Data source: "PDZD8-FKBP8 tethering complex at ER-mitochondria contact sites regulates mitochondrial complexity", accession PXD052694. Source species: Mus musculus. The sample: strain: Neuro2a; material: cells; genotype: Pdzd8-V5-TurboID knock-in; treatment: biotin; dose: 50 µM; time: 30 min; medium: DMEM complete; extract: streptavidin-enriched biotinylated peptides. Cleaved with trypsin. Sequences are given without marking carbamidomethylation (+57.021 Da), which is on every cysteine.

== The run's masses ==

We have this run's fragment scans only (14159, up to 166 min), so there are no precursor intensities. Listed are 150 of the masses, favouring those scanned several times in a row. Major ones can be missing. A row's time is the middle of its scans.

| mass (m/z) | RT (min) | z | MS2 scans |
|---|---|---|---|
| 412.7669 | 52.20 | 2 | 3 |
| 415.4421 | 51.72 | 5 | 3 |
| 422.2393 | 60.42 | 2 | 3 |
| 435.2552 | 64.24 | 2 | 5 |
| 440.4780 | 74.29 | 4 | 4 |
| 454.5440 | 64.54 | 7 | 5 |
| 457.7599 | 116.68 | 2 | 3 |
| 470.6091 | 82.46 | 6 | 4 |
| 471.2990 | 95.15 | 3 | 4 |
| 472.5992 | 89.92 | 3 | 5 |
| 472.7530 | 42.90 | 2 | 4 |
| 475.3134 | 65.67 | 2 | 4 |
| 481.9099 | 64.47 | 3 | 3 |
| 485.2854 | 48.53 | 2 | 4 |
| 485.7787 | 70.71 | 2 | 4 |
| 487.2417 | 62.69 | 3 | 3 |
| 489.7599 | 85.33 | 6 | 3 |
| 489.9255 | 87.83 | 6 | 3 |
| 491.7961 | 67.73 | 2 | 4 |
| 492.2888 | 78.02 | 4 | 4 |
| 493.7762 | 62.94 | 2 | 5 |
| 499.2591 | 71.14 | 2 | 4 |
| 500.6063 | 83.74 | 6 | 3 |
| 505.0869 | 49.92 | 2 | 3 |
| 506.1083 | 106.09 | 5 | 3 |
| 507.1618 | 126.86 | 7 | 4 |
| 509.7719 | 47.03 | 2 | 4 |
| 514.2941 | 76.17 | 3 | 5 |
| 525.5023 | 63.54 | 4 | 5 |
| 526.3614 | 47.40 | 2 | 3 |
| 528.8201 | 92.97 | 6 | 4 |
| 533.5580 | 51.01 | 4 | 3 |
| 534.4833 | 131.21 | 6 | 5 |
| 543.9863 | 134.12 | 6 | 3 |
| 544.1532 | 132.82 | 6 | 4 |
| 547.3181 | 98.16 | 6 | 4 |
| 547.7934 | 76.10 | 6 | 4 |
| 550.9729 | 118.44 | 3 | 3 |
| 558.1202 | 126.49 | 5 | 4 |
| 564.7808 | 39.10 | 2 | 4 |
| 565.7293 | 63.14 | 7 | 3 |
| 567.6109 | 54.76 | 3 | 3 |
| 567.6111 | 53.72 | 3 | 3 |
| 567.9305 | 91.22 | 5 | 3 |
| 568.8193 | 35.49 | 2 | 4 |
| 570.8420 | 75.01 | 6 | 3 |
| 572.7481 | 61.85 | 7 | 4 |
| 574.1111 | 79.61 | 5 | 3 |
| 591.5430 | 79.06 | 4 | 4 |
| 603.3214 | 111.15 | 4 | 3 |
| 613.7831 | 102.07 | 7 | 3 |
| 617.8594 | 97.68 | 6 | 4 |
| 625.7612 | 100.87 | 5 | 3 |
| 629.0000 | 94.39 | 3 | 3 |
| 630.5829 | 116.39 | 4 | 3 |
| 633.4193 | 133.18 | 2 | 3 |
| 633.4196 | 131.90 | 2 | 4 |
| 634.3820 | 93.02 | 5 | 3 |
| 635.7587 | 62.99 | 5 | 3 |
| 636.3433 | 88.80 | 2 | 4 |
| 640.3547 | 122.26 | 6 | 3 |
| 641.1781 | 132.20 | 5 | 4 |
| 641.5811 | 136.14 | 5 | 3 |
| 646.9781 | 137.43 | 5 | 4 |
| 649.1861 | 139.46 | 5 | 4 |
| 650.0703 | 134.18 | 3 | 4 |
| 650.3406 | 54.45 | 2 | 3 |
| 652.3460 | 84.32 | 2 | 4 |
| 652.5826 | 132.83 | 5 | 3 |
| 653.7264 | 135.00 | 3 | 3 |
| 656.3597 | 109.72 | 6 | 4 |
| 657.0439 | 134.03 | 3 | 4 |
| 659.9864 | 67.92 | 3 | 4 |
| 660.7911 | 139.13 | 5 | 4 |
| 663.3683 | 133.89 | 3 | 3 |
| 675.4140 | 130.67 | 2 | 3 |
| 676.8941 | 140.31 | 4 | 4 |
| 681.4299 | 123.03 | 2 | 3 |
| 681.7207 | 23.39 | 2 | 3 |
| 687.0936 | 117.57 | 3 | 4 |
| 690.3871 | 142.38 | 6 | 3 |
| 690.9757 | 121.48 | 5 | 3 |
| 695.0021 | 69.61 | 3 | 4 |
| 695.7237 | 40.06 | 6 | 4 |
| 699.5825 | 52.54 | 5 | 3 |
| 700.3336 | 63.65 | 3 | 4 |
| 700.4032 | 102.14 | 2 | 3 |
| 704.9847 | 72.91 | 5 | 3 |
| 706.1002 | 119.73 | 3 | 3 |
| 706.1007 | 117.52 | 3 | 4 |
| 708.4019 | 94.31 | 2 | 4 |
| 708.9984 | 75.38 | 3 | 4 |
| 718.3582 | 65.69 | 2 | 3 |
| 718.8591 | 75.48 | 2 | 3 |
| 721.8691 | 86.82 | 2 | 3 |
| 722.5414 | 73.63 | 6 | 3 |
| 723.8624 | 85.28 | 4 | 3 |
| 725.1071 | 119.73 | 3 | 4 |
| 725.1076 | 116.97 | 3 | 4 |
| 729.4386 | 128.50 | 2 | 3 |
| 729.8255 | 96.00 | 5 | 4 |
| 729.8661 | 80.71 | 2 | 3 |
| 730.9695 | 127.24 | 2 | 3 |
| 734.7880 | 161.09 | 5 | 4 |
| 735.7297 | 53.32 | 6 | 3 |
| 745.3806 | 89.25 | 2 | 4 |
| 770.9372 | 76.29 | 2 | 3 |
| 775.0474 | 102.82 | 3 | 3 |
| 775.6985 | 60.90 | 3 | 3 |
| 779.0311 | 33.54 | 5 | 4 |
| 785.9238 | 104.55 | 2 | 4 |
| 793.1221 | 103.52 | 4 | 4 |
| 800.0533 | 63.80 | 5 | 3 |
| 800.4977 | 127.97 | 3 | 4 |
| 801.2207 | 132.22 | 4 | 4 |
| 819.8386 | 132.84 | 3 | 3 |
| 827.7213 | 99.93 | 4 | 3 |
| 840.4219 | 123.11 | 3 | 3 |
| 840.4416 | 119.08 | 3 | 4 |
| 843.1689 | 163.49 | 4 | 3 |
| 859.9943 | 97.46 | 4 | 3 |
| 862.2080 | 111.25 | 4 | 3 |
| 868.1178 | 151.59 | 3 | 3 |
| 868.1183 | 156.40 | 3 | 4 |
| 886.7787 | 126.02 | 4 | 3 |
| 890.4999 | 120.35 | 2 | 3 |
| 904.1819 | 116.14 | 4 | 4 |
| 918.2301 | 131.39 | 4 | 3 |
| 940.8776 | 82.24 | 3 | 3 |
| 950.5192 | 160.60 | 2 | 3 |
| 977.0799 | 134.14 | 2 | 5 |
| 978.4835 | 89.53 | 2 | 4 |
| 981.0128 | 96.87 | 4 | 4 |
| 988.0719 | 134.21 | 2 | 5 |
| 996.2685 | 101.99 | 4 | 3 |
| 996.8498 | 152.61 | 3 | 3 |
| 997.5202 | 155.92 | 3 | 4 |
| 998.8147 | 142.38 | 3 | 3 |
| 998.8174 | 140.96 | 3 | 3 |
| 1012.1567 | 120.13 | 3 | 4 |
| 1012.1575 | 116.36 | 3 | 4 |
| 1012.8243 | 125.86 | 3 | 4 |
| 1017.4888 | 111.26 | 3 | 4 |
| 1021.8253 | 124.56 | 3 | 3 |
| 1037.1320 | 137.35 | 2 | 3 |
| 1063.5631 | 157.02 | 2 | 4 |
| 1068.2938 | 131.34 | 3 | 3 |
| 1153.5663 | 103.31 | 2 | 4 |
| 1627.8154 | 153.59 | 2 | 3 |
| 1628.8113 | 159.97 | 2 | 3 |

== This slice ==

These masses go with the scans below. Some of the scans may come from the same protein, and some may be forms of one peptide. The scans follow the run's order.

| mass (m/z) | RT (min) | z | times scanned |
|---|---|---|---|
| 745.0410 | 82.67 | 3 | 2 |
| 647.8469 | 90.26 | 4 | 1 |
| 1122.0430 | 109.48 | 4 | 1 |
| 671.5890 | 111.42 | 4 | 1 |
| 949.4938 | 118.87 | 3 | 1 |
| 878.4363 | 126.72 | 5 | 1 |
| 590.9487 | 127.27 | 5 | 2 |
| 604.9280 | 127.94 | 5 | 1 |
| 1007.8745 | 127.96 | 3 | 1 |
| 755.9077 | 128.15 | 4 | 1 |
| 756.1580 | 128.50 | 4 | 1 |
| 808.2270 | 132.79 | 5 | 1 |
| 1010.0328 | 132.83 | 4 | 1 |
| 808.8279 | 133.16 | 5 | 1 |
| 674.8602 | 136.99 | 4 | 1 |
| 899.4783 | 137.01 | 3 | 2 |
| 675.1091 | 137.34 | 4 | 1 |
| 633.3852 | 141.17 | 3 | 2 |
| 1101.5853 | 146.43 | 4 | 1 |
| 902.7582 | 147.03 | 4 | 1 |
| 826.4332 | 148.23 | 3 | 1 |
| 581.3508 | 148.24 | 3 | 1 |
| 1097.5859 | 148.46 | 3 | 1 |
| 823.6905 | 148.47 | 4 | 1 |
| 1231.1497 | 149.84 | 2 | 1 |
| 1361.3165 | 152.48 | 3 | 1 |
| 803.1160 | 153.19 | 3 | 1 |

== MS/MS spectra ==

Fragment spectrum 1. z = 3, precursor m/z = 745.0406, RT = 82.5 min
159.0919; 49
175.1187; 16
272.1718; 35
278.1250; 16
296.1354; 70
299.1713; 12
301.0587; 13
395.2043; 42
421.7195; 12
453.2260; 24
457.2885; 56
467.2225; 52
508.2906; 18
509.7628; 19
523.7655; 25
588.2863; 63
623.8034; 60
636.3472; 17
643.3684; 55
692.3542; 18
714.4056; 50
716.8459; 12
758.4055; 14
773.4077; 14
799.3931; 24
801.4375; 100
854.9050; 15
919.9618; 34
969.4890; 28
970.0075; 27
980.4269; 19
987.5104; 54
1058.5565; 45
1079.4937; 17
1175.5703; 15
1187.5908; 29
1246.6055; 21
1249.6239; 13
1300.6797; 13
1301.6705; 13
Assigned peaks: y1 at 175.1187; y2 at 272.1718; y4 at 457.2885; y5 at 643.3684; y6 at 714.4056; y7 at 801.4375; y8 at 987.5104; y9 at 1058.5565; y10 at 1187.5908; y11 at 1300.6797; y13 2+ at 799.3931; y15 2+ at 919.9618; y16 2+ at 969.4890; y17 3+ at 692.3542; b3 at 296.1354; b4 at 395.2043; b5 at 508.2906; b6 at 636.3472; b7 at 773.4077; b8 2+ at 467.2225; b9 2+ at 523.7655; b10 at 1175.5703; b10 2+ at 588.2863; b11 at 1246.6055; b11 2+ at 623.8034; b12 2+ at 716.8459; y14-NH3 2+ at 854.9050; b3-H2O at 278.1250; immonium W at 159.0919
Likeliest peptide: ASHVIQHCLEAWSAWGKPR
Chance of being right: 99%
Other possibilities: -
Source protein: Uncharacterized protein (Q8C2B1)

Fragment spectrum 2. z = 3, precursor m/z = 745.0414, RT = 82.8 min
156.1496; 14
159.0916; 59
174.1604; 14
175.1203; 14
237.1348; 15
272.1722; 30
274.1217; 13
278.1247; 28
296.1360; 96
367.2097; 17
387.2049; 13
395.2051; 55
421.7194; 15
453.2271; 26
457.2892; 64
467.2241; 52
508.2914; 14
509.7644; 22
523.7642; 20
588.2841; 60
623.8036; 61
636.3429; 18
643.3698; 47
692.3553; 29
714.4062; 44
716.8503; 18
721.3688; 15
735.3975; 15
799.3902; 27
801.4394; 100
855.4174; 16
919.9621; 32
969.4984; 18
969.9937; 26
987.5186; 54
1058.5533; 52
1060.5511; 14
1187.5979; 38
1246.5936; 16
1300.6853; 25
Same precursor as scan 1 and at about the same time. Recurring here: scan 1's y8, y9, y10, y11, y13 2+, y15 2+, y16 2+ and y17 3+.
Assigned peaks: y1 at 175.1203; y2 at 272.1722; y4 at 457.2892; y5 at 643.3698; y6 at 714.4062; y7 at 801.4394; y8 at 987.5186; y9 at 1058.5533; y10 at 1187.5979; y11 at 1300.6853; y13 2+ at 799.3902; y15 2+ at 919.9621; y16 2+ at 969.4984; y17 3+ at 692.3553; y18 3+ at 721.3688; b3 at 296.1360; b4 at 395.2051; b5 at 508.2914; b6 at 636.3429; b7 2+ at 387.2049; b8 2+ at 467.2241; b9 2+ at 523.7642; b10 2+ at 588.2841; b11 at 1246.5936; b11 2+ at 623.8036; b12 2+ at 716.8503; b3-H2O at 278.1247; a4 at 367.2097; internal-HV at 237.1348; internal-CL at 274.1217; immonium W at 159.0916; y16 2+ 13C at 969.9937
Likeliest peptide: ASHVIQHCLEAWSAWGKPR
Chance of being right: 99%
Other possibilities: -
Source protein: Uncharacterized protein (Q8C2B1)

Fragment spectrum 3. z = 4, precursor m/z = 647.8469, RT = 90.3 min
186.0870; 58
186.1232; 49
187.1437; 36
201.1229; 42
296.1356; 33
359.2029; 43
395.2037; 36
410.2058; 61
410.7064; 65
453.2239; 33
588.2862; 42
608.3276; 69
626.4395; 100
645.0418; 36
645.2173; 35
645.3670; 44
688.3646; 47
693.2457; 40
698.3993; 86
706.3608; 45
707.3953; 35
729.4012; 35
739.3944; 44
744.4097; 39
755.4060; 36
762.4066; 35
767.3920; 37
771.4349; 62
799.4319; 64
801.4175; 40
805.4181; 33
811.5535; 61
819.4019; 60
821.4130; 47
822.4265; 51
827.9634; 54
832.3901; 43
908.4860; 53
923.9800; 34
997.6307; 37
Assigned peaks: y3 2+ at 187.1437; y5 at 626.4395; y7 at 811.5535; y8 at 997.6307; y13 2+ at 771.4349; b3 at 296.1356; b4 at 395.2037; b10 2+ at 588.2862; y12-NH3 2+ at 698.3993
Likeliest peptide: ASHVIQHCLEAWSAWGKPRLLK via the M+1 peak
Chance of being right: 85%
Other possibilities: -
Source protein: Uncharacterized protein (Q8C2B1)

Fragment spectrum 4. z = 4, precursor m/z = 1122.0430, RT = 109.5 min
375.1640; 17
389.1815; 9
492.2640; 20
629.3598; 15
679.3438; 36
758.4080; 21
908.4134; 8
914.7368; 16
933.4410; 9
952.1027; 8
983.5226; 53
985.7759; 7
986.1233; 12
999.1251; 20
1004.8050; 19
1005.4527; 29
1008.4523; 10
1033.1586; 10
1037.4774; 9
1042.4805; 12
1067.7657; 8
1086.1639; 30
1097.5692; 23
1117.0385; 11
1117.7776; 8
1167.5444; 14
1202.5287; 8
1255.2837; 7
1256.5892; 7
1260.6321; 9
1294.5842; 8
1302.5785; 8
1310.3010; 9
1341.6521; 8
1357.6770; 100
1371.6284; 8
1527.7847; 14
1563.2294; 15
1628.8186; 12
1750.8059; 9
Assigned peaks: y7 at 758.4080; y9 at 983.5226; y9 2+ at 492.2640; y10 at 1097.5692; y11 at 1260.6321; y12 at 1357.6770; y12 2+ at 679.3438; y14 at 1527.7847; y15 at 1628.8186; y32 3+ at 1255.2837; b20 2+ at 1202.5287; b22 2+ at 1302.5785; b24 3+ at 952.1027; b25 3+ at 985.7759; b26 3+ at 1004.8050; b27 2+ at 1563.2294; b27 3+ at 1042.4805; prec-NH3 4+ at 1117.0385; internal-PYN at 375.1640; internal-GPAY at 389.1815
Likeliest peptide: TDNGPAYTSQKFQQFCRQMDVTHLTGLPYNPQGQGIVER via the M+3 peak
Chance of being right: 85%
Other possibilities: -
Source protein: Uncharacterized protein (Q8C2B1)

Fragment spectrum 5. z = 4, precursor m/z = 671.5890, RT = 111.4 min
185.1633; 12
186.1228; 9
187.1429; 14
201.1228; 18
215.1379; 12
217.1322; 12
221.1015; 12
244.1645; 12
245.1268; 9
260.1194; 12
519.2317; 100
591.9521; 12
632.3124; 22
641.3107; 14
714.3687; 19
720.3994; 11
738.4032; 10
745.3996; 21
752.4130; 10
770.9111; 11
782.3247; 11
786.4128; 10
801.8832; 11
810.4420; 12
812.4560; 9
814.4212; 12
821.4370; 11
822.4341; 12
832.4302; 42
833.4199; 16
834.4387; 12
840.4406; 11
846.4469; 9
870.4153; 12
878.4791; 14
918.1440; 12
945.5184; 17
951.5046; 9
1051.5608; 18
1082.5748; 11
Assigned peaks: y4 at 519.2317; y4 2+ at 260.1194; y5 at 632.3124; y6 at 745.3996; y7 at 832.4302; y8 at 945.5184; y9 at 1082.5748; y12 2+ at 714.3687; y13 2+ at 770.9111; y14 2+ at 821.4370; y16 2+ at 951.5046; b2 at 245.1268; b6 at 782.3247; y7-H2O at 814.4212; a2 at 217.1322; internal-LT-CO at 187.1429; internal-LS at 201.1228; internal-LT at 215.1379
Likeliest peptide: FPTECFFLTLHAHHLSILPSCR
Chance of being right: 99%
Other possibilities: -
Source protein: Ubiquitin conjugation factor E4 B (Ube4b, Q9ES00)

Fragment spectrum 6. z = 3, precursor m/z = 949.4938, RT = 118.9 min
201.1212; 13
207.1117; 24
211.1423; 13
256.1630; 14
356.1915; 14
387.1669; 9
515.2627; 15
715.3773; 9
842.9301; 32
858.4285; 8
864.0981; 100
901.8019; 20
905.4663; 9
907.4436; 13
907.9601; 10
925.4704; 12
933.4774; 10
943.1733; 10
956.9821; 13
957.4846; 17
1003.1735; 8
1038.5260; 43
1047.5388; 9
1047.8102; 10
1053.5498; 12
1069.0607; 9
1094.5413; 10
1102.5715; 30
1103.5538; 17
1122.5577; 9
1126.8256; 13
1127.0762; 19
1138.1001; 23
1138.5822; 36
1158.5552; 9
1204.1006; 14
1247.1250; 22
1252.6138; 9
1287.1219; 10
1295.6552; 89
Assigned peaks: y7 at 715.3773; y10 at 1158.5552; y14 2+ at 842.9301; y15 2+ at 907.4436; y16 2+ at 956.9821; y17 2+ at 1038.5260; y18 2+ at 1102.5715; y19 2+ at 1138.1001; y21 2+ at 1247.1250; y22 2+ at 1295.6552; y22 3+ at 864.0981; y24 3+ at 925.4704; b3 at 256.1630; b9 at 933.4774; y22-NH3 2+ at 1287.1219; internal-LP at 211.1423; internal-PSMA at 387.1669; internal-PSMAK at 515.2627; y16 2+ 13C at 957.4846
Likeliest peptide: AALPSMAKYVEWRALWQEAAQAQAR via the M+1 peak
Chance of being right: 90%
Other possibilities: -
Source protein: Uncharacterized protein (Q8C2B1)

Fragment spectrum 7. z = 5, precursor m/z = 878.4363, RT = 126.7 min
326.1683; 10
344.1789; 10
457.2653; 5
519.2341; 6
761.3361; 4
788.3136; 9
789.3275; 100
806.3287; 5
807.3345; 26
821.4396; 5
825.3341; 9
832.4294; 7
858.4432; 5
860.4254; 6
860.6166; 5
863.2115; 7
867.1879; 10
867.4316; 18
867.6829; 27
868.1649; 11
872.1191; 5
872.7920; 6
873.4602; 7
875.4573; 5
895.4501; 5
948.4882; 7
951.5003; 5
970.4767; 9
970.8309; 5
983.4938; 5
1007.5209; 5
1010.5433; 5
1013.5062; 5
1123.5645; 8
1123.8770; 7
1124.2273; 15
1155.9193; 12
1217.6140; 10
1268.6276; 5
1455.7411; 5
Assigned peaks: y4 at 519.2341; y7 at 832.4294; y14 2+ at 821.4396; y16 2+ at 951.5003; y21 2+ at 1268.6276; y28 3+ at 1123.5645; y29 3+ at 1155.9193; b3 at 344.1789; b4 at 457.2653; b3-H2O at 326.1683
Likeliest peptide: LTELYGDQPPFSEPKFPTECFFLTLHAHHLSILPSCR via the M+3 peak
Chance of being right: 75%
Other possibilities: LTELYGDQ[+0.9840]PPFSEPKFPTECFFLTLHAHHLSILPSCR via the M+2 peak, probability 15%
Source protein: Ubiquitin conjugation factor E4 B (Ube4b, Q9ES00)

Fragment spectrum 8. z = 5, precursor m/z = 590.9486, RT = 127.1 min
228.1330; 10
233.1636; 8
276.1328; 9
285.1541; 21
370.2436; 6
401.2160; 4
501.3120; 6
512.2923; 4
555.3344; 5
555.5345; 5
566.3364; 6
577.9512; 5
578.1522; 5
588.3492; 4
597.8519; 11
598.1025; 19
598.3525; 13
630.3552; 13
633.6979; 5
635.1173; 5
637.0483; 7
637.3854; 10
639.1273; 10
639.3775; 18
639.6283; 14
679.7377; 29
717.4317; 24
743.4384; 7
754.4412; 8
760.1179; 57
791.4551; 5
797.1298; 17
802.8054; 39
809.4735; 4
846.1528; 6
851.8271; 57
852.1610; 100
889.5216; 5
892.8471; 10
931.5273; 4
Assigned peaks: y4 at 512.2923; y14 3+ at 566.3364; y16 3+ at 637.0483; y17 3+ at 679.7377; y18 3+ at 717.4317; y19 3+ at 760.1179; y20 3+ at 802.8054; y21 3+ at 851.8271; y22 3+ at 889.5216; b3 at 285.1541; internal-NI at 228.1330; internal-FQ at 276.1328; y16 3+ 13C at 637.3854; y21 3+ 13C at 852.1610
Likeliest peptide: VANIFQQIQLVLLSRRSPVYITHVR
Chance of being right: 90%
Other possibilities: -
Source protein: Uncharacterized protein (Q8C2B1)

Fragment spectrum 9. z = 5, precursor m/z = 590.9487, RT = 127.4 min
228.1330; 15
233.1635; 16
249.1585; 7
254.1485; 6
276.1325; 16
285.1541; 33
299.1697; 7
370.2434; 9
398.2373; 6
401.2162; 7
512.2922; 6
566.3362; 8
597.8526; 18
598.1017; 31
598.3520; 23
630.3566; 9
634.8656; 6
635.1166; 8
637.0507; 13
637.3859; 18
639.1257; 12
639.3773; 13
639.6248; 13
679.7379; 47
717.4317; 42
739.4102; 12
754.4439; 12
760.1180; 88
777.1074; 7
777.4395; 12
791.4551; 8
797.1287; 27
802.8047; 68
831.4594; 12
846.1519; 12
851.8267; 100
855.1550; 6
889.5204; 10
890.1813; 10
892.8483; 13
Same precursor as scan 8 and at about the same time. The peaks in common include that scan's y14 3+, y16 3+, y17 3+, y18 3+, y19 3+, y20 3+, y21 3+ and y22 3+.
Assigned peaks: y4 at 512.2922; y14 3+ at 566.3362; y16 3+ at 637.0507; y17 3+ at 679.7379; y18 3+ at 717.4317; y19 3+ at 760.1180; y20 3+ at 802.8047; y21 3+ at 851.8267; y22 3+ at 889.5204; b3 at 285.1541; b4 at 398.2373; a4 at 370.2434; internal-NI at 228.1330; internal-FQ at 276.1325; internal-ANI at 299.1697; y16 3+ 13C at 637.3859
Likeliest peptide: VANIFQQIQLVLLSRRSPVYITHVR
Chance of being right: 90%
Other possibilities: -
Source protein: Uncharacterized protein (Q8C2B1)

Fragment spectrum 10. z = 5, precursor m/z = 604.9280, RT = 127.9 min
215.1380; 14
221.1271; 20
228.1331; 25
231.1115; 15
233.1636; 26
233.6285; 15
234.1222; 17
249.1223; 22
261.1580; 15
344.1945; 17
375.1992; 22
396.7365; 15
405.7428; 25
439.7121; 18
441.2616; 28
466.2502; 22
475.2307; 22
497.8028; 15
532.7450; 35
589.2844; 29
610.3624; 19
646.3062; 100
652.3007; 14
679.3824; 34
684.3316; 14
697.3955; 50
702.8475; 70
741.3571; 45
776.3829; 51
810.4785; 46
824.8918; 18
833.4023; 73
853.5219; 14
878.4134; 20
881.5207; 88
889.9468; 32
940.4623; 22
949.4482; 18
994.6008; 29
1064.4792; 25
Assigned peaks: y3 at 375.1992; y6 at 684.3316; y7 at 741.3571; y8 at 878.4134; y8 2+ at 439.7121; y9 at 949.4482; y9 2+ at 475.2307; y10 at 1064.4792; y10 2+ at 532.7450; y11 2+ at 589.2844; y12 2+ at 646.3062; y13 2+ at 702.8475; y14 2+ at 776.3829; y15 2+ at 833.4023; y16 2+ at 889.9468; y17 2+ at 940.4623; b6 at 610.3624; b7 at 697.3955; b8 at 810.4785; b8 2+ at 405.7428; b9 at 881.5207; b9 2+ at 441.2616; b10 at 994.6008; b10 2+ at 497.8028; y15-NH3 2+ at 824.8918; b7-H2O at 679.3824; b8-H2O 2+ at 396.7365; a9 at 853.5219; internal-TL at 215.1380; internal-FT-CO at 221.1271; internal-LN at 228.1331; internal-FT-H2O at 231.1115; internal-LF-CO at 233.1636; internal-FT at 249.1223; internal-LF at 261.1580
Likeliest peptide: APRVSVSLALFTLNFLNIDAHGHTAAER
Chance of being right: 99%
Other possibilities: -
Source protein: Uncharacterized protein (Q8C2B1)

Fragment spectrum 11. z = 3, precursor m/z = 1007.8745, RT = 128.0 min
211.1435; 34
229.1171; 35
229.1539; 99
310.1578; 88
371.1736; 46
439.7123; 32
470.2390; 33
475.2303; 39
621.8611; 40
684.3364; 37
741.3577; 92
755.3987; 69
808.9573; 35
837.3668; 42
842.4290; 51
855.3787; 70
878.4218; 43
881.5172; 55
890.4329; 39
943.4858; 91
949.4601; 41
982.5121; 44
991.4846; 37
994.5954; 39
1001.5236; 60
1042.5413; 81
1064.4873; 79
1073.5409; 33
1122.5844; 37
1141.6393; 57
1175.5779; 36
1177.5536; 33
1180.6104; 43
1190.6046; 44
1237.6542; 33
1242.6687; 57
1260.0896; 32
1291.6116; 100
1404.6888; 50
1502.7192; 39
Assigned peaks: y6 at 684.3364; y7 at 741.3577; y8 at 878.4218; y8 2+ at 439.7123; y9 at 949.4601; y9 2+ at 475.2303; y10 at 1064.4873; y11 at 1177.5536; y12 at 1291.6116; y13 at 1404.6888; b9 at 881.5172; b10 at 994.5954; b12 2+ at 621.8611; b15 2+ at 808.9573; b23 2+ at 1237.6542; prec-H2O 3+ at 1001.5236
Likeliest peptide: APRVSVSLALFTLNFLNIDAHGHTAAER via the M+1 peak
Chance of being right: 90%
Other possibilities: -
Source protein: Uncharacterized protein (Q8C2B1)

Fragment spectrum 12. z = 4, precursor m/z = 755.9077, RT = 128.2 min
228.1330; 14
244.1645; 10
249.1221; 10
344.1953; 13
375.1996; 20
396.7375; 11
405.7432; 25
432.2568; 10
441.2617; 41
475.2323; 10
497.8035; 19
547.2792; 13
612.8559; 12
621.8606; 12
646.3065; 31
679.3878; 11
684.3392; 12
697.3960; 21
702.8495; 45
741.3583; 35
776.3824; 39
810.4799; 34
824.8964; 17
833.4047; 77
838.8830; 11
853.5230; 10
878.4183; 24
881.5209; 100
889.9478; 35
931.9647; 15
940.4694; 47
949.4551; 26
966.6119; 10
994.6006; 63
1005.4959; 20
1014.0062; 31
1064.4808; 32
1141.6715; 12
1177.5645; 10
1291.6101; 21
Same neutral mass as scan 10, in a different charge state and at about the same time. Recurring here: that scan's y9 2+, y10, y12 2+, y13 2+, y14 2+, y15 2+, y16 2+ and y17 2+.
Assigned peaks: y3 at 375.1996; y5 at 547.2792; y6 at 684.3392; y7 at 741.3583; y8 at 878.4183; y9 at 949.4551; y9 2+ at 475.2323; y10 at 1064.4808; y11 at 1177.5645; y12 at 1291.6101; y12 2+ at 646.3065; y13 2+ at 702.8495; y14 2+ at 776.3824; y15 2+ at 833.4047; y16 2+ at 889.9478; y17 2+ at 940.4694; y18 2+ at 1014.0062; b7 at 697.3960; b8 at 810.4799; b8 2+ at 405.7432; b9 at 881.5209; b9 2+ at 441.2617; b10 at 994.6006; b10 2+ at 497.8035; b11 at 1141.6715; b12 2+ at 621.8606; y15-NH3 2+ at 824.8964; y17-NH3 2+ at 931.9647; y18-NH3 2+ at 1005.4959; b7-H2O at 679.3878; b8-H2O 2+ at 396.7375; b9-H2O 2+ at 432.2568; b12-H2O 2+ at 612.8559; a9 at 853.5230; internal-LN at 228.1330; internal-FT at 249.1221
Likeliest peptide: APRVSVSLALFTLNFLNIDAHGHTAAER
Chance of being right: 99%
Other possibilities: -
Source protein: Uncharacterized protein (Q8C2B1)

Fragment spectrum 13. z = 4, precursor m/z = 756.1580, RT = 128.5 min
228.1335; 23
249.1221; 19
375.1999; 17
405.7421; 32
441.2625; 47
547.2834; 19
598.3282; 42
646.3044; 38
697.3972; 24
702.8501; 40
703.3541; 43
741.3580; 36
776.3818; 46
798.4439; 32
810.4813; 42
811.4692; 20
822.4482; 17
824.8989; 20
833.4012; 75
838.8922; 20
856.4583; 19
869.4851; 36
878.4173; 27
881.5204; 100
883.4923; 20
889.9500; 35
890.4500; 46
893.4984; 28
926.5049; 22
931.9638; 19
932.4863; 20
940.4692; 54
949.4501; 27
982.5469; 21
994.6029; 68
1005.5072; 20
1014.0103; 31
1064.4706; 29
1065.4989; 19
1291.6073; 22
Assigned peaks: y3 at 375.1999; y5 at 547.2834; y7 at 741.3580; y8 at 878.4173; y9 at 949.4501; y10 at 1064.4706; y12 at 1291.6073; y12 2+ at 646.3044; y13 2+ at 702.8501; y14 2+ at 776.3818; y15 2+ at 833.4012; y16 2+ at 889.9500; y17 2+ at 940.4692; y18 2+ at 1014.0103; b7 at 697.3972; b8 at 810.4813; b8 2+ at 405.7421; b9 at 881.5204; b9 2+ at 441.2625; b10 at 994.6029; y15-NH3 2+ at 824.8989; y17-NH3 2+ at 931.9638; y18-NH3 2+ at 1005.5072; internal-LN at 228.1335; internal-FT at 249.1221; y13 2+ 13C at 703.3541; y16 2+ 13C at 890.4500
Likeliest peptide: APRVSVSLALFTLNFLNIDAHGHTAAER via the M+1 peak
Chance of being right: 98%
Other possibilities: -
Source protein: Uncharacterized protein (Q8C2B1)

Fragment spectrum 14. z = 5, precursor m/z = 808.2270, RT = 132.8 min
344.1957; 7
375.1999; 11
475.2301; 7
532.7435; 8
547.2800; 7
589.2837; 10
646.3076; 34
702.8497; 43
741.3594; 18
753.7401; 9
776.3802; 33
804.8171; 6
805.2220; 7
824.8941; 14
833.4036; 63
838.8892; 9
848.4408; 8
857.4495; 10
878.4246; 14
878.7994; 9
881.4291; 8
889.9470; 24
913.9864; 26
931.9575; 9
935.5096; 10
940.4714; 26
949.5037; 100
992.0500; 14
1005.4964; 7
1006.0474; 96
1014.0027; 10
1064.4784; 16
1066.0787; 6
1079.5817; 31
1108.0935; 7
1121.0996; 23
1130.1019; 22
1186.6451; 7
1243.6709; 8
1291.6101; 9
Relative to scan 10, this peptide measures about 1016.49 Da heavier. The peaks in common include that scan's y10 2+, y11 2+, y12 2+, y13 2+, y14 2+, y15 2+, y16 2+ and y17 2+. Shifted by that mass, divided by the ion's charge: that scan's b8 2+ to 913.9864 (b17 2+ here), b9 2+ to 949.5037 (b18 2+ here), b10 2+ to 1006.0474 (b19 2+ here).
Assigned peaks: y3 at 375.1999; y5 at 547.2800; y7 at 741.3594; y8 at 878.4246; y9 2+ at 475.2301; y10 at 1064.4784; y10 2+ at 532.7435; y11 2+ at 589.2837; y12 at 1291.6101; y12 2+ at 646.3076; y13 2+ at 702.8497; y14 2+ at 776.3802; y15 2+ at 833.4036; y16 2+ at 889.9470; y17 2+ at 940.4714; y18 2+ at 1014.0027; b16 2+ at 857.4495; b17 2+ at 913.9864; b18 2+ at 949.5037; b19 2+ at 1006.0474; b20 2+ at 1079.5817; b21 2+ at 1130.1019; b21 3+ at 753.7401; b22 2+ at 1186.6451; b23 2+ at 1243.6709; y15-NH3 2+ at 824.8941; y16-NH3 2+ at 881.4291; y17-NH3 2+ at 931.9575; y18-NH3 2+ at 1005.4964; b16-H2O 2+ at 848.4408; b21-H2O 2+ at 1121.0996; prec-NH3 5+ at 804.8171
Likeliest peptide: GTFEETVPRAPRVSVSLALFTLNFLNIDAHGHTAAER
Chance of being right: 90%
Other possibilities: -
Source protein: Uncharacterized protein (Q8C2B1)

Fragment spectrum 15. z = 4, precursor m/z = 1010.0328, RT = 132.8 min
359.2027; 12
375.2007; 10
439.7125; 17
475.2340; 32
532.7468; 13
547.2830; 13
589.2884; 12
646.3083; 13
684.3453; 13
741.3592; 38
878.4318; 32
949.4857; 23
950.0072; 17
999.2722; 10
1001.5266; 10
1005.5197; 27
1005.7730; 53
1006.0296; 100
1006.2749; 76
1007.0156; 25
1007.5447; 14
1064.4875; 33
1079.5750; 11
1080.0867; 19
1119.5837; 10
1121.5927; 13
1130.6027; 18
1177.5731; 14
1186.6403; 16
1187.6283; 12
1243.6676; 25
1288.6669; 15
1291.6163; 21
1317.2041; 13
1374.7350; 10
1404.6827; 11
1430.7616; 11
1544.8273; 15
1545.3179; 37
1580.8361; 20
Same neutral mass as scan 14, at another charge and at about the same time. Shared peaks include that scan's y7, y8, y9 2+, y10, y10 2+, y11 2+, y12 and y12 2+.
Assigned peaks: y3 at 375.2007; y5 at 547.2830; y6 at 684.3453; y7 at 741.3592; y8 at 878.4318; y8 2+ at 439.7125; y9 2+ at 475.2340; y10 at 1064.4875; y10 2+ at 532.7468; y11 at 1177.5731; y11 2+ at 589.2884; y12 at 1291.6163; y12 2+ at 646.3083; y13 at 1404.6827; y28 3+ at 1007.5447; b20 2+ at 1079.5750; b22 2+ at 1186.6403; b23 2+ at 1243.6676; b24 2+ at 1317.2041; b26 2+ at 1430.7616; b28 2+ at 1544.8273; b21-NH3 2+ at 1121.5927; prec-H2O 4+ at 1005.5197; prec-NH3 4+ at 1005.7730; prec-NH3 4+ 13C at 1006.0296; prec-NH3 4+ 13C2 at 1006.2749; b28 2+ 13C at 1545.3179
Likeliest peptide: GTFEETVPRAPRVSVSLALFTLNFLNIDAHGHTAAER
Chance of being right: 90%
Other possibilities: -
Source protein: Uncharacterized protein (Q8C2B1)

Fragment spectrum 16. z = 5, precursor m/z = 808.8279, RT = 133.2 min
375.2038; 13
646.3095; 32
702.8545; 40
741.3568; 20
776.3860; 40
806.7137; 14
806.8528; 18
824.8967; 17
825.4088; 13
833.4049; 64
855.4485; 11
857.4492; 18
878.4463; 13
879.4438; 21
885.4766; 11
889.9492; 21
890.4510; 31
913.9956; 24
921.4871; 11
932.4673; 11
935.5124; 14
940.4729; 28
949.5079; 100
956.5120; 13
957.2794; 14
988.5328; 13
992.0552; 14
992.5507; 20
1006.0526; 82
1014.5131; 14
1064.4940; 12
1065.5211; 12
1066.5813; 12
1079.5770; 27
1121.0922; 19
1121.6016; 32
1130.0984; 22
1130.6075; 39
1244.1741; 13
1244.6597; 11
Assigned peaks: y3 at 375.2038; y7 at 741.3568; y10 at 1064.4940; y12 2+ at 646.3095; y13 2+ at 702.8545; y14 2+ at 776.3860; y15 2+ at 833.4049; y16 2+ at 889.9492; y17 2+ at 940.4729; y34 3+ at 1244.6597; b16 2+ at 857.4492; b17 2+ at 913.9956; b18 2+ at 949.5079; b19 2+ at 1006.0526; b20 2+ at 1079.5770; b21 2+ at 1130.0984; y15-NH3 2+ at 824.8967; b21-H2O 2+ at 1121.0922; b21-NH3 2+ at 1121.6016; y16 2+ 13C at 890.4510; b21 2+ 13C at 1130.6075
Likeliest peptide: GTFEETVPRAPRVSVSLALFTLNFLNIDAHGHTAAER via the M+3 peak
Chance of being right: 85%
Other possibilities: -
Source protein: Uncharacterized protein (Q8C2B1)

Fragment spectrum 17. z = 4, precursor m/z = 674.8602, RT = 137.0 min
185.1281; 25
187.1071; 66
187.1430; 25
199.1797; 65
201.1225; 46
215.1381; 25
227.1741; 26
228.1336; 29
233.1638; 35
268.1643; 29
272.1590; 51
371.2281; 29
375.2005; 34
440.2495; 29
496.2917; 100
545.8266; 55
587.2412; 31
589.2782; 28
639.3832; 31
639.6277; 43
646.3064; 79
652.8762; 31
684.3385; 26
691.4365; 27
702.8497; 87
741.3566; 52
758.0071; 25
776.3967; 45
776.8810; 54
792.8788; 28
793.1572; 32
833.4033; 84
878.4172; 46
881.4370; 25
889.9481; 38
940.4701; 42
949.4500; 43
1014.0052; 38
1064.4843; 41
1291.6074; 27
Against scan 12, the neutral mass is about 324.19 Da lighter. The peaks in common include that scan's y10, y12, y12 2+, y13 2+, y15 2+, y16 2+, y17 2+ and y18 2+.
Assigned peaks: y3 at 375.2005; y6 at 684.3385; y7 at 741.3566; y8 at 878.4172; y9 at 949.4500; y10 at 1064.4843; y12 at 1291.6074; y12 2+ at 646.3064; y13 2+ at 702.8497; y15 2+ at 833.4033; y16 2+ at 889.9481; y17 2+ at 940.4701; y18 2+ at 1014.0052; b2 at 187.1071; y16-NH3 2+ at 881.4370; b3-H2O at 268.1643; internal-LA at 185.1281; internal-TL-CO at 187.1430; internal-SL at 201.1225; internal-TL at 215.1381; internal-LN at 228.1336; internal-SLA at 272.1590; internal-VSLA at 371.2281
Likeliest peptide: VSVSLALFTLNFLNIDAHGHTAAER
Chance of being right: 99%
Other possibilities: -
Source protein: Uncharacterized protein (Q8C2B1)

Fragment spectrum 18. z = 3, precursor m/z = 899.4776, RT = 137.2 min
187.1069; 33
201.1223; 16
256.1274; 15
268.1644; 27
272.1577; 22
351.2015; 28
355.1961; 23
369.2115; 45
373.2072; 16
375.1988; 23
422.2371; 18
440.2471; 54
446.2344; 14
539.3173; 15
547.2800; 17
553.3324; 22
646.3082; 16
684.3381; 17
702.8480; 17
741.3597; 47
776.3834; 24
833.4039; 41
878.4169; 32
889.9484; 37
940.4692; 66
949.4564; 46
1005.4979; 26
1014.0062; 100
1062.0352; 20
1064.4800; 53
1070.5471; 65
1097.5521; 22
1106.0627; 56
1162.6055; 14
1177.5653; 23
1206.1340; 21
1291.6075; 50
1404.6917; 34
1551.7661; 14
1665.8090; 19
Same neutral mass as scan 17, at another charge and at about the same time. Shared peaks include scan 17's y10, y12, y12 2+, y13 2+, y15 2+, y16 2+, y17 2+ and y18 2+.
Assigned peaks: y3 at 375.1988; y4 at 446.2344; y5 at 547.2800; y6 at 684.3381; y7 at 741.3597; y8 at 878.4169; y9 at 949.4564; y10 at 1064.4800; y11 at 1177.5653; y12 at 1291.6075; y12 2+ at 646.3082; y13 at 1404.6917; y13 2+ at 702.8480; y14 at 1551.7661; y14 2+ at 776.3834; y15 at 1665.8090; y15 2+ at 833.4039; y16 2+ at 889.9484; y17 2+ at 940.4692; y18 2+ at 1014.0062; y19 2+ at 1070.5471; y20 2+ at 1106.0627; y21 2+ at 1162.6055; b2 at 187.1069; b4 at 373.2072; y18-NH3 2+ at 1005.4979; y19-NH3 2+ at 1062.0352; y20-NH3 2+ at 1097.5521; b3-H2O at 268.1644; b4-H2O at 355.1961; b6-H2O at 539.3173; internal-SL at 201.1223; internal-SLA at 272.1577
Likeliest peptide: VSVSLALFTLNFLNIDAHGHTAAER
Chance of being right: 99%
Other possibilities: -
Source protein: Uncharacterized protein (Q8C2B1)

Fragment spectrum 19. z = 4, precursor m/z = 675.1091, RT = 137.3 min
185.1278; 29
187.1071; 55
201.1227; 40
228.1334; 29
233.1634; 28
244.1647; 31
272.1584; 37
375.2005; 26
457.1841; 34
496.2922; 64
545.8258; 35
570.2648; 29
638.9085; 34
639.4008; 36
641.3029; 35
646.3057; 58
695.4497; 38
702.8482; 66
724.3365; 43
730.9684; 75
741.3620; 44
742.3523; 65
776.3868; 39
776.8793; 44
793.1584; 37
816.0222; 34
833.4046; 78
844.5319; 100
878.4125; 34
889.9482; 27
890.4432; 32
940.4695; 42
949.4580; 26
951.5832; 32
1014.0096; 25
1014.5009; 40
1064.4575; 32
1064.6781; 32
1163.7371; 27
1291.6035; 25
Assigned peaks: y3 at 375.2005; y7 at 741.3620; y8 at 878.4125; y9 at 949.4580; y12 at 1291.6035; y12 2+ at 646.3057; y13 2+ at 702.8482; y14 2+ at 776.3868; y15 2+ at 833.4046; y16 2+ at 889.9482; y17 2+ at 940.4695; y18 2+ at 1014.0096; b2 at 187.1071; y7-NH3 at 724.3365; internal-SLA at 272.1584; y16 2+ 13C at 890.4432
Likeliest peptide: VSVSLALFTLNFLNIDAHGHTAAER via the M+1 peak
Chance of being right: 99%
Other possibilities: -
Source protein: Uncharacterized protein (Q8C2B1)

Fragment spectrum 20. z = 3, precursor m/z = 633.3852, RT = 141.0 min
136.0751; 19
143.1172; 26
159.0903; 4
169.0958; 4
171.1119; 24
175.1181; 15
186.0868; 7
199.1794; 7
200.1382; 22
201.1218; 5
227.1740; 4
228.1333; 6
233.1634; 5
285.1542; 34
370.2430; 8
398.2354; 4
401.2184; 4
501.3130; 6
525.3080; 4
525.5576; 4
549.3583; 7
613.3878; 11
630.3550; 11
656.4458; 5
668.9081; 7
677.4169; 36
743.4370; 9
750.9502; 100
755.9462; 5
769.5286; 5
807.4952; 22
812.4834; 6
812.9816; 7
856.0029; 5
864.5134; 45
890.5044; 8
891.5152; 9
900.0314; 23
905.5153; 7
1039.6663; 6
Assigned peaks: y1 at 175.1181; y9 2+ at 549.3583; y10 2+ at 613.3878; y11 2+ at 677.4169; y12 2+ at 750.9502; y13 2+ at 807.4952; y14 2+ at 864.5134; y15 2+ at 900.0314; b2 at 171.1119; b3 at 285.1542; b4 at 398.2354; y11-NH3 2+ at 668.9081; y14-NH3 2+ at 856.0029; y15-NH3 2+ at 891.5152; a2 at 143.1172; a4 at 370.2430; internal-AN at 186.0868; internal-LL-CO at 199.1794; internal-NI-CO at 200.1382; internal-LS at 201.1218; internal-LL at 227.1740; internal-NI at 228.1333
Likeliest peptide: VANIFQQIQLVLLSRR
Chance of being right: 99%
Other possibilities: -
Source protein: Uncharacterized protein (Q8C2B1)

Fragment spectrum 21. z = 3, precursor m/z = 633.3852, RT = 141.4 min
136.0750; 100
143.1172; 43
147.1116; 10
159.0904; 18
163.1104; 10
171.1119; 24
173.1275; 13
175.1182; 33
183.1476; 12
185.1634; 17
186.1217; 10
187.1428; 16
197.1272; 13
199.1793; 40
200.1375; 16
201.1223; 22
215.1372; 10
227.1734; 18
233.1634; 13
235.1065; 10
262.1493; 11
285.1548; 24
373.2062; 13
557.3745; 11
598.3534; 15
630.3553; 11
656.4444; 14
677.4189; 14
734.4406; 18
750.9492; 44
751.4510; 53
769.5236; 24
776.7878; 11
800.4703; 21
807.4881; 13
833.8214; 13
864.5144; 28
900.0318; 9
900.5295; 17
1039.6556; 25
The same precursor as scan 20 and at about the same time. Recurring here: scan 20's b2, b3, y1, y11 2+, y12 2+, y13 2+, y14 2+ and y15 2+.
Assigned peaks: y1 at 175.1182; y11 2+ at 677.4189; y12 2+ at 750.9492; y13 2+ at 807.4881; y14 2+ at 864.5144; y15 2+ at 900.0318; b2 at 171.1119; b3 at 285.1548; a2 at 143.1172; y12 2+ 13C at 751.4510; y15 2+ 13C at 900.5295
Likeliest peptide: VANIFQQIQLVLLSRR
Chance of being right: 90%
Other possibilities: -
Source protein: Uncharacterized protein (Q8C2B1)

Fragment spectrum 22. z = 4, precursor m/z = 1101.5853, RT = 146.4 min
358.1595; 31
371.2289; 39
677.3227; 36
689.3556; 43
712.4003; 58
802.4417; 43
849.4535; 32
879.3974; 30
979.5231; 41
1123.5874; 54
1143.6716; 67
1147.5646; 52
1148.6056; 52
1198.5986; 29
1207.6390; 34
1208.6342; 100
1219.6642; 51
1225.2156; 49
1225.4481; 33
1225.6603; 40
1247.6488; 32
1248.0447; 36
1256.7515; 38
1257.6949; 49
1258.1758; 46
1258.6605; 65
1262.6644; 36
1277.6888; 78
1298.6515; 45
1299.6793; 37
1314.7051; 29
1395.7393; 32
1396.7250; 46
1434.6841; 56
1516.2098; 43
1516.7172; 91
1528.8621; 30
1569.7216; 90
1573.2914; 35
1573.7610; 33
Assigned peaks: y7 at 712.4003; y8 at 849.4535; y10 at 1148.6056; y14 at 1528.8621; y22 2+ at 1219.6642; b3 at 358.1595; b37 3+ at 1395.7393
Likeliest peptide: IEDSQPFSLCVFKTAQLPTAVLWQNGPLLWIHPNVSPAK via the M+1 peak
Chance of being right: 50%
Other possibilities: IEDSQPFSLCVFKTAQLPTAVLWQN[+0.9840]GPLLWIHPNVSPAK, probability 5%
Source protein: Uncharacterized protein (Q8C2B1), if the peptide is right

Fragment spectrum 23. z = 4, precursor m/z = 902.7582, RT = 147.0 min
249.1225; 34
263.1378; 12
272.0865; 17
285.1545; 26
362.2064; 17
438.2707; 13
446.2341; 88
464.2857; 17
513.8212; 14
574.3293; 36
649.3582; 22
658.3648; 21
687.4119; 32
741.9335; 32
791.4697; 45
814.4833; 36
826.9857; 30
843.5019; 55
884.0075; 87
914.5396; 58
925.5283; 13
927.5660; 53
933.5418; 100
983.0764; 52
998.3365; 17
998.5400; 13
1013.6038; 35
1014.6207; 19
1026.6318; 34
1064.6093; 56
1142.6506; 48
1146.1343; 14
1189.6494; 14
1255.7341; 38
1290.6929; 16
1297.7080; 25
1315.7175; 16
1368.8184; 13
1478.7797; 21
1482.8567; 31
Assigned peaks: y4 at 446.2341; y5 at 574.3293; y6 at 687.4119; y8 at 843.5019; y9 at 914.5396; y10 at 1013.6038; y11 at 1142.6506; y12 at 1255.7341; y13 at 1368.8184; y14 at 1482.8567; y14 2+ at 741.9335; y15 2+ at 791.4697; y16 2+ at 826.9857; y17 2+ at 884.0075; y18 2+ at 933.5418; y19 2+ at 983.0764; y20 2+ at 1064.6093; y21 2+ at 1146.1343; y22 2+ at 1189.6494; y24 2+ at 1290.6929; b2 at 249.1225; b3 at 362.2064; b7 at 814.4833; b8 at 927.5660; b8 2+ at 464.2857; b9 at 1026.6318; b9 2+ at 513.8212; b12 at 1315.7175; b12 2+ at 658.3648; b13 at 1478.7797; b12-H2O at 1297.7080; b12-H2O 2+ at 649.3582; internal-YV at 263.1378; internal-VNA at 285.1545; internal-PLNI at 438.2707
Likeliest peptide: TFLKPLNIVSDSYYVVNAVNLLEVAGVIKPSSR via the M+2 peak
Chance of being right: 99%
Other possibilities: -
Source protein: Uncharacterized protein (Q8C2B1)

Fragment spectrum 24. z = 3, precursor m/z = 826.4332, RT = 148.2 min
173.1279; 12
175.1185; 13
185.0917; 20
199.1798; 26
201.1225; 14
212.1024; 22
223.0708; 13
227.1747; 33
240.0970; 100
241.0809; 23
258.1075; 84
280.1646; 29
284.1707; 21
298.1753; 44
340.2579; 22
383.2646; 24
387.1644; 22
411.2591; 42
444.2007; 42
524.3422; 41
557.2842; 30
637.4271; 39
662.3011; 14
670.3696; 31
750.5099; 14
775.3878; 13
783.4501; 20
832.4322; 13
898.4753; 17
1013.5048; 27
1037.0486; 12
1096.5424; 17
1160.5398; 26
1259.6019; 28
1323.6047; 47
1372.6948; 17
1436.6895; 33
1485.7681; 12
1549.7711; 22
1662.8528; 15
Assigned peaks: y2 at 284.1707; y3 at 444.2007; y4 at 557.2842; y5 at 670.3696; y6 at 783.4501; y7 at 898.4753; y8 at 1013.5048; y9 at 1160.5398; y10 at 1323.6047; y10 2+ at 662.3011; y11 at 1436.6895; y12 at 1549.7711; y12 2+ at 775.3878; y13 at 1662.8528; y17 2+ at 1037.0486; b2 at 258.1075; y9-CH4SO at 1096.5424; y10-CH4SO at 1259.6019; y11-CH4SO at 1372.6948; y12-CH4SO at 1485.7681; b2-H2O at 240.0970; b2-NH3 at 241.0809; b3-H2O at 387.1644; internal-SL-CO at 173.1279; internal-PS at 185.0917; internal-LI-CO at 199.1798; internal-SL at 201.1225; internal-LI at 227.1747; internal-PSL-H2O at 280.1646; internal-PSL at 298.1753; internal-LIL at 340.2579; internal-PSLI at 411.2591; internal-PSLIL at 524.3422; internal-PSLILL at 637.4271
Likeliest peptide: EQFPSLILLLYM[+15.9949]DDILLCHK
Chance of being right: 99%
Other possibilities: -
Source protein: Uncharacterized protein (Q8C2B1)

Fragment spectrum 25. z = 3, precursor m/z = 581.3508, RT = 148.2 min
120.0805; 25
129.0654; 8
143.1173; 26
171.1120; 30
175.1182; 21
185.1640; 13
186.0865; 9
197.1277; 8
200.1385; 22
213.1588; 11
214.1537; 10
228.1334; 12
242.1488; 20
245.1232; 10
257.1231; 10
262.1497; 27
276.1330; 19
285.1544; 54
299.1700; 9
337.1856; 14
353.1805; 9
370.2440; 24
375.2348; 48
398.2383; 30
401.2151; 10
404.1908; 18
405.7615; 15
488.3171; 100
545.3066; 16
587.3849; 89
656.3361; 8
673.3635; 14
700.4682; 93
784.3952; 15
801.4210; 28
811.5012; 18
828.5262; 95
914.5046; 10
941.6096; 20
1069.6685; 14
Against scan 20, this peptide measures about 156.10 Da lighter. Shared peaks include that scan's b2, b3, b4 and y1.
Assigned peaks: y1 at 175.1182; y2 at 262.1497; y3 at 375.2348; y4 at 488.3171; y5 at 587.3849; y6 at 700.4682; y7 at 828.5262; y8 at 941.6096; y9 at 1069.6685; b2 at 171.1120; b3 at 285.1544; b4 at 398.2383; b5 at 545.3066; b6 at 673.3635; b7 at 801.4210; b8 at 914.5046; y2-NH3 at 245.1232; y7-NH3 at 811.5012; y7-H2O 2+ at 405.7615; b6-NH3 at 656.3361; b7-NH3 at 784.3952; a2 at 143.1173; a4 at 370.2440; internal-LV-CO at 185.1640; internal-AN at 186.0865; internal-NI-CO at 200.1385; internal-LV at 213.1588; internal-QI-CO at 214.1537; internal-NI at 228.1334; internal-QI at 242.1488; internal-QQ at 257.1231; internal-FQ at 276.1330; internal-ANI at 299.1700; internal-FQQ at 404.1908; immonium F at 120.0805
Likeliest peptide: VANIFQQIQLVLLSR
Chance of being right: 99%
Other possibilities: -
Source protein: Uncharacterized protein (Q8C2B1)

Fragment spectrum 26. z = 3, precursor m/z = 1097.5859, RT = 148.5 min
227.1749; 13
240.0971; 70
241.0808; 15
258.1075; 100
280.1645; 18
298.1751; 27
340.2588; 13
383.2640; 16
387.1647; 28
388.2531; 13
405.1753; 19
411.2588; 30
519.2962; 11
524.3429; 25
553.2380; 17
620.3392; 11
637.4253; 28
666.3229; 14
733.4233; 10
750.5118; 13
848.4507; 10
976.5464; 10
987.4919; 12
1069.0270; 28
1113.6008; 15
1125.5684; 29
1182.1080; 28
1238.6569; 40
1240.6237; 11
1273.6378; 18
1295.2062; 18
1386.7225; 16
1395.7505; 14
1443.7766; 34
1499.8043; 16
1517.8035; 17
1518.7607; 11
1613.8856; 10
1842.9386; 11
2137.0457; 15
Compared with scan 24, the neutral mass is about 813.46 Da heavier. Shared peaks include that scan's b2. Moved by the same mass, divided by the ion's charge: that scan's y10 to 2137.0457 (y17 here), y10 2+ to 1069.0270 (y17 2+ here), y12 2+ to 1182.1080 (y19 2+ here), y17 2+ to 1443.7766 (y24 2+ here).
Assigned peaks: y3 at 388.2531; y4 at 519.2962; y5 at 620.3392; y6 at 733.4233; y7 at 848.4507; y8 at 976.5464; y9 at 1113.6008; y10 at 1273.6378; y11 at 1386.7225; y12 at 1499.8043; y15 at 1842.9386; y16 2+ at 987.4919; y17 at 2137.0457; y17 2+ at 1069.0270; y18 2+ at 1125.5684; y19 2+ at 1182.1080; y20 2+ at 1238.6569; y21 2+ at 1295.2062; y24 2+ at 1443.7766; b2 at 258.1075; b3 at 405.1753; b2-H2O at 240.0971; b2-NH3 at 241.0808; b3-H2O at 387.1647; internal-LI at 227.1749; internal-PSL-H2O at 280.1645; internal-PSL at 298.1751; internal-LIL at 340.2588; internal-PSLI at 411.2588; internal-PSLIL at 524.3429; internal-PSLILL at 637.4253
Likeliest peptide: EQFPSLILLLYMDDILLCHKDLTMLQK
Chance of being right: 99%
Other possibilities: -
Source protein: Uncharacterized protein (Q8C2B1)

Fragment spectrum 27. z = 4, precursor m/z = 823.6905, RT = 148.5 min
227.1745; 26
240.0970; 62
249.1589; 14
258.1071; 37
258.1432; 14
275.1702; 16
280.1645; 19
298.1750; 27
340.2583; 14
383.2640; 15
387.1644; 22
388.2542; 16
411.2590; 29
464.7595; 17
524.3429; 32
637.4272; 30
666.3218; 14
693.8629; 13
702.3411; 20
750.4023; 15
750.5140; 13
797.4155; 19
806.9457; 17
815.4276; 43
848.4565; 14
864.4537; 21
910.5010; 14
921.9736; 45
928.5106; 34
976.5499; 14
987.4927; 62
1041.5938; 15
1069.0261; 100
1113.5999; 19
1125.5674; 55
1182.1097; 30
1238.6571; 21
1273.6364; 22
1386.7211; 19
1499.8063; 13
Assigned peaks: y2 at 275.1702; y3 at 388.2542; y7 at 848.4565; y8 at 976.5499; y9 at 1113.5999; y10 at 1273.6364; y11 at 1386.7211; y11 2+ at 693.8629; y12 at 1499.8063; y12 2+ at 750.4023; y13 2+ at 806.9457; y14 2+ at 864.4537; y15 2+ at 921.9736; y16 2+ at 987.4927; y17 2+ at 1069.0261; y18 2+ at 1125.5674; y19 2+ at 1182.1097; y20 2+ at 1238.6571; b2 at 258.1071; b6 at 702.3411; b7 at 815.4276; b8 at 928.5106; b9 at 1041.5938; y2-NH3 at 258.1432; b2-H2O at 240.0970; b3-H2O at 387.1644; b7-H2O at 797.4155; b8-H2O at 910.5010; internal-LI at 227.1745; internal-PSL-H2O at 280.1645; internal-PSL at 298.1750; internal-LIL at 340.2583; internal-PSLI at 411.2590; internal-PSLIL at 524.3429; internal-PSLILL at 637.4272
Likeliest peptide: EQFPSLILLLYMDDILLCHKDLTMLQK via the M+1 peak
Chance of being right: 99%
Other possibilities: -
Source protein: Uncharacterized protein (Q8C2B1)

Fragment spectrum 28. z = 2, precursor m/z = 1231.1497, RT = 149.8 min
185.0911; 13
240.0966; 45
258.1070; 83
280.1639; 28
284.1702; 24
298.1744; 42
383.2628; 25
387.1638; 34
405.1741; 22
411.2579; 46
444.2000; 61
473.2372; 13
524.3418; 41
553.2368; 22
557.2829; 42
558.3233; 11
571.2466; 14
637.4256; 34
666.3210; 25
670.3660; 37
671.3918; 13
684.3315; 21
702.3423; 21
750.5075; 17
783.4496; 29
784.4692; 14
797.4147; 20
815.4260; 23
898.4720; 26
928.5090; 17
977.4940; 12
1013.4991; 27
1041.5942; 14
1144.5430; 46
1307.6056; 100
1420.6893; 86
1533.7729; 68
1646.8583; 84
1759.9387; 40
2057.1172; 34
Compared with scan 24, the neutral mass is about 15.99 Da lighter. Recurring here: scan 24's b2, y2, y3, y4, y5, y6, y7 and y8. Moved by the same mass: that scan's y9 to 1144.5430, y10 to 1307.6056, y11 to 1420.6893, y12 to 1533.7729, y13 to 1646.8583.
Assigned peaks: y2 at 284.1702; y3 at 444.2000; y4 at 557.2829; y5 at 670.3660; y6 at 783.4496; y7 at 898.4720; y8 at 1013.4991; y9 at 1144.5430; y10 at 1307.6056; y11 at 1420.6893; y12 at 1533.7729; y13 at 1646.8583; y14 at 1759.9387; y17 at 2057.1172; b2 at 258.1070; b3 at 405.1741; b6 at 702.3423; b7 at 815.4260; b8 at 928.5090; b9 at 1041.5942; b2-H2O at 240.0966; b3-H2O at 387.1638; b5-H2O at 571.2466; b6-H2O at 684.3315; b7-H2O at 797.4147; internal-PS at 185.0911; internal-PSL-H2O at 280.1639; internal-PSL at 298.1744; internal-PSLI at 411.2579; internal-PSLIL at 524.3418; internal-PSLILL at 637.4256
Likeliest peptide: EQFPSLILLLYMDDILLCHK
Chance of being right: 99%
Other possibilities: -
Source protein: Uncharacterized protein (Q8C2B1)

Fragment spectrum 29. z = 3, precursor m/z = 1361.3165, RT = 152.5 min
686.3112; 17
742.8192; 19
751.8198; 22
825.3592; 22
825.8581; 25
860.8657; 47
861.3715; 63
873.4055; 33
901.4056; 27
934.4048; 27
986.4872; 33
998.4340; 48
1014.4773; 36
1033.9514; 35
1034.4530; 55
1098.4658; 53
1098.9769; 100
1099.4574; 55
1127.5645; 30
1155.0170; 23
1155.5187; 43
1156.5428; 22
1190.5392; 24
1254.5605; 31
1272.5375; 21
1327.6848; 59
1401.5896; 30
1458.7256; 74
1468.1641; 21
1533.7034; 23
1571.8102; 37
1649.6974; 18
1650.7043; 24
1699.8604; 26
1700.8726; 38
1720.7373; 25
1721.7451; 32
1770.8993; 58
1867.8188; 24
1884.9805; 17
Assigned peaks: no assignments
Likeliest peptide: unassigned

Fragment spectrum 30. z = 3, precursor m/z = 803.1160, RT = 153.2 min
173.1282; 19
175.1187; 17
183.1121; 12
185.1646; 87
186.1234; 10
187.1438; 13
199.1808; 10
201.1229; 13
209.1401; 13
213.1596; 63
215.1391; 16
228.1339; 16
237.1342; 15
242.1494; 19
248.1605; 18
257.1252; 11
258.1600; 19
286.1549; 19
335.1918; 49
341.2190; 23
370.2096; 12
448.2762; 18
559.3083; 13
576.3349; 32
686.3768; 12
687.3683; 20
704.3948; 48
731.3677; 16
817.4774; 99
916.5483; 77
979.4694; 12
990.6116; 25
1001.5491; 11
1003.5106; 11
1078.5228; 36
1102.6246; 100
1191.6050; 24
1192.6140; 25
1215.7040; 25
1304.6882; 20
Assigned peaks: y2 at 248.1605; y3 at 335.1918; y4 at 448.2762; y5 at 576.3349; y6 at 704.3948; y7 at 817.4774; y8 at 916.5483; y9 at 1102.6246; y10 at 1215.7040; b2 at 213.1596; b10 at 1078.5228; b11 at 1191.6050; b12 at 1304.6882; y5-NH3 at 559.3083; y6-H2O at 686.3768; y6-NH3 at 687.3683; a2 at 185.1646; internal-LS-CO at 173.1282; internal-LS-H2O at 183.1121; internal-LS at 201.1229; internal-LN at 228.1339; internal-LQ at 242.1494; internal-QQ at 257.1252; internal-WV-CO at 258.1600; internal-WV at 286.1549; internal-LNL at 341.2190; internal-LQQ at 370.2096; b11 13C at 1192.6140
Likeliest peptide: LVSTDGFMLNLLWVLQQLSTK via the M+1 peak
Chance of being right: 99%
Other possibilities: -
Source protein: Ubiquitin conjugation factor E4 B (Ube4b, Q9ES00)

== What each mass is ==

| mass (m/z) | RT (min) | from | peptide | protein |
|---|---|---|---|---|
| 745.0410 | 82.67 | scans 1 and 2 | ASHVIQHCLEAWSAWGKPR | Uncharacterized protein (Q8C2B1) |
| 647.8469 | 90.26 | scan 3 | ASHVIQHCLEAWSAWGKPRLLK via the M+1 peak | Uncharacterized protein (Q8C2B1) |
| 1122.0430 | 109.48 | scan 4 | TDNGPAYTSQKFQQFCRQMDVTHLTGLPYNPQGQGIVER via the M+3 peak | Uncharacterized protein (Q8C2B1) |
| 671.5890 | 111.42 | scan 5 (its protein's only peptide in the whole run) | FPTECFFLTLHAHHLSILPSCR | Ube4b (rests on one peptide) |
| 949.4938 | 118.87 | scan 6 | AALPSMAKYVEWRALWQEAAQAQAR via the M+1 peak | Uncharacterized protein (Q8C2B1) |
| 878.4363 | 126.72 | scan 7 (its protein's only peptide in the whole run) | LTELYGDQPPFSEPKFPTECFFLTLHAHHLSILPSCR via the M+3 peak (uncertain) | Ube4b (rests on one peptide) |
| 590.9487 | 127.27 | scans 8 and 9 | VANIFQQIQLVLLSRRSPVYITHVR | Uncharacterized protein (Q8C2B1) |
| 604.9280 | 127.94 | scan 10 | APRVSVSLALFTLNFLNIDAHGHTAAER | Uncharacterized protein (Q8C2B1) |
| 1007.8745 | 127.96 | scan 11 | APRVSVSLALFTLNFLNIDAHGHTAAER via the M+1 peak | Uncharacterized protein (Q8C2B1) |
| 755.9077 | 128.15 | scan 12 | APRVSVSLALFTLNFLNIDAHGHTAAER | Uncharacterized protein (Q8C2B1) |
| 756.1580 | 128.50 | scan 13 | APRVSVSLALFTLNFLNIDAHGHTAAER via the M+1 peak | Uncharacterized protein (Q8C2B1) |
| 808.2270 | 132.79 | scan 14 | GTFEETVPRAPRVSVSLALFTLNFLNIDAHGHTAAER | Uncharacterized protein (Q8C2B1) |
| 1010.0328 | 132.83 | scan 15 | GTFEETVPRAPRVSVSLALFTLNFLNIDAHGHTAAER | Uncharacterized protein (Q8C2B1) |
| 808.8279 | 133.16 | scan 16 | GTFEETVPRAPRVSVSLALFTLNFLNIDAHGHTAAER via the M+3 peak | Uncharacterized protein (Q8C2B1) |
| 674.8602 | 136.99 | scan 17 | VSVSLALFTLNFLNIDAHGHTAAER | Uncharacterized protein (Q8C2B1) |
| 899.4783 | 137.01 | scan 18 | VSVSLALFTLNFLNIDAHGHTAAER | Uncharacterized protein (Q8C2B1) |
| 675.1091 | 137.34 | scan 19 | VSVSLALFTLNFLNIDAHGHTAAER via the M+1 peak | Uncharacterized protein (Q8C2B1) |
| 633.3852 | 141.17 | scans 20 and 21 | VANIFQQIQLVLLSRR | Uncharacterized protein (Q8C2B1) |
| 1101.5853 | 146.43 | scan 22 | IEDSQPFSLCVFKTAQLPTAVLWQNGPLLWIHPNVSPAK via the M+1 peak (uncertain) | Uncharacterized protein (Q8C2B1), if the peptide is right |
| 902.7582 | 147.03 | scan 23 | TFLKPLNIVSDSYYVVNAVNLLEVAGVIKPSSR via the M+2 peak | Uncharacterized protein (Q8C2B1) |
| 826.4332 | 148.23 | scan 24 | EQFPSLILLLYM[+15.9949]DDILLCHK | Uncharacterized protein (Q8C2B1) |
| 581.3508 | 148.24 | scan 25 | VANIFQQIQLVLLSR | Uncharacterized protein (Q8C2B1) |
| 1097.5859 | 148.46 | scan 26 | EQFPSLILLLYMDDILLCHKDLTMLQK | Uncharacterized protein (Q8C2B1) |
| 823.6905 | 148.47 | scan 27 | EQFPSLILLLYMDDILLCHKDLTMLQK via the M+1 peak | Uncharacterized protein (Q8C2B1) |
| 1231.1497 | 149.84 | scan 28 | EQFPSLILLLYMDDILLCHK | Uncharacterized protein (Q8C2B1) |
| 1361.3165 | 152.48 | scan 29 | unlabelled | - |
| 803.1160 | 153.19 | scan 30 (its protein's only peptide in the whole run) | LVSTDGFMLNLLWVLQQLSTK via the M+1 peak | Ube4b (rests on one peptide) |

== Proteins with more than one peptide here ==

- Scans 1, 2, 3, 4, 6, 8, 9, 10, 11, 12, 13, 14, 15, 16, 17, 18, 19, 20, 21, 23, 24, 25, 26, 27 and 28: 13 peptides of Uncharacterized protein (Q8C2B1). These scans cover residues 14-38, 99-125, 421-478, 606-666 and 681-717 of its 814 residues. Scan 22 may belong here too.
- Scans 5, 7 and 30: 3 peptides of Ubiquitin conjugation factor E4 B (Ube4b, Q9ES00). These scans cover residues 551-571 and 609-645 of its 1173 residues.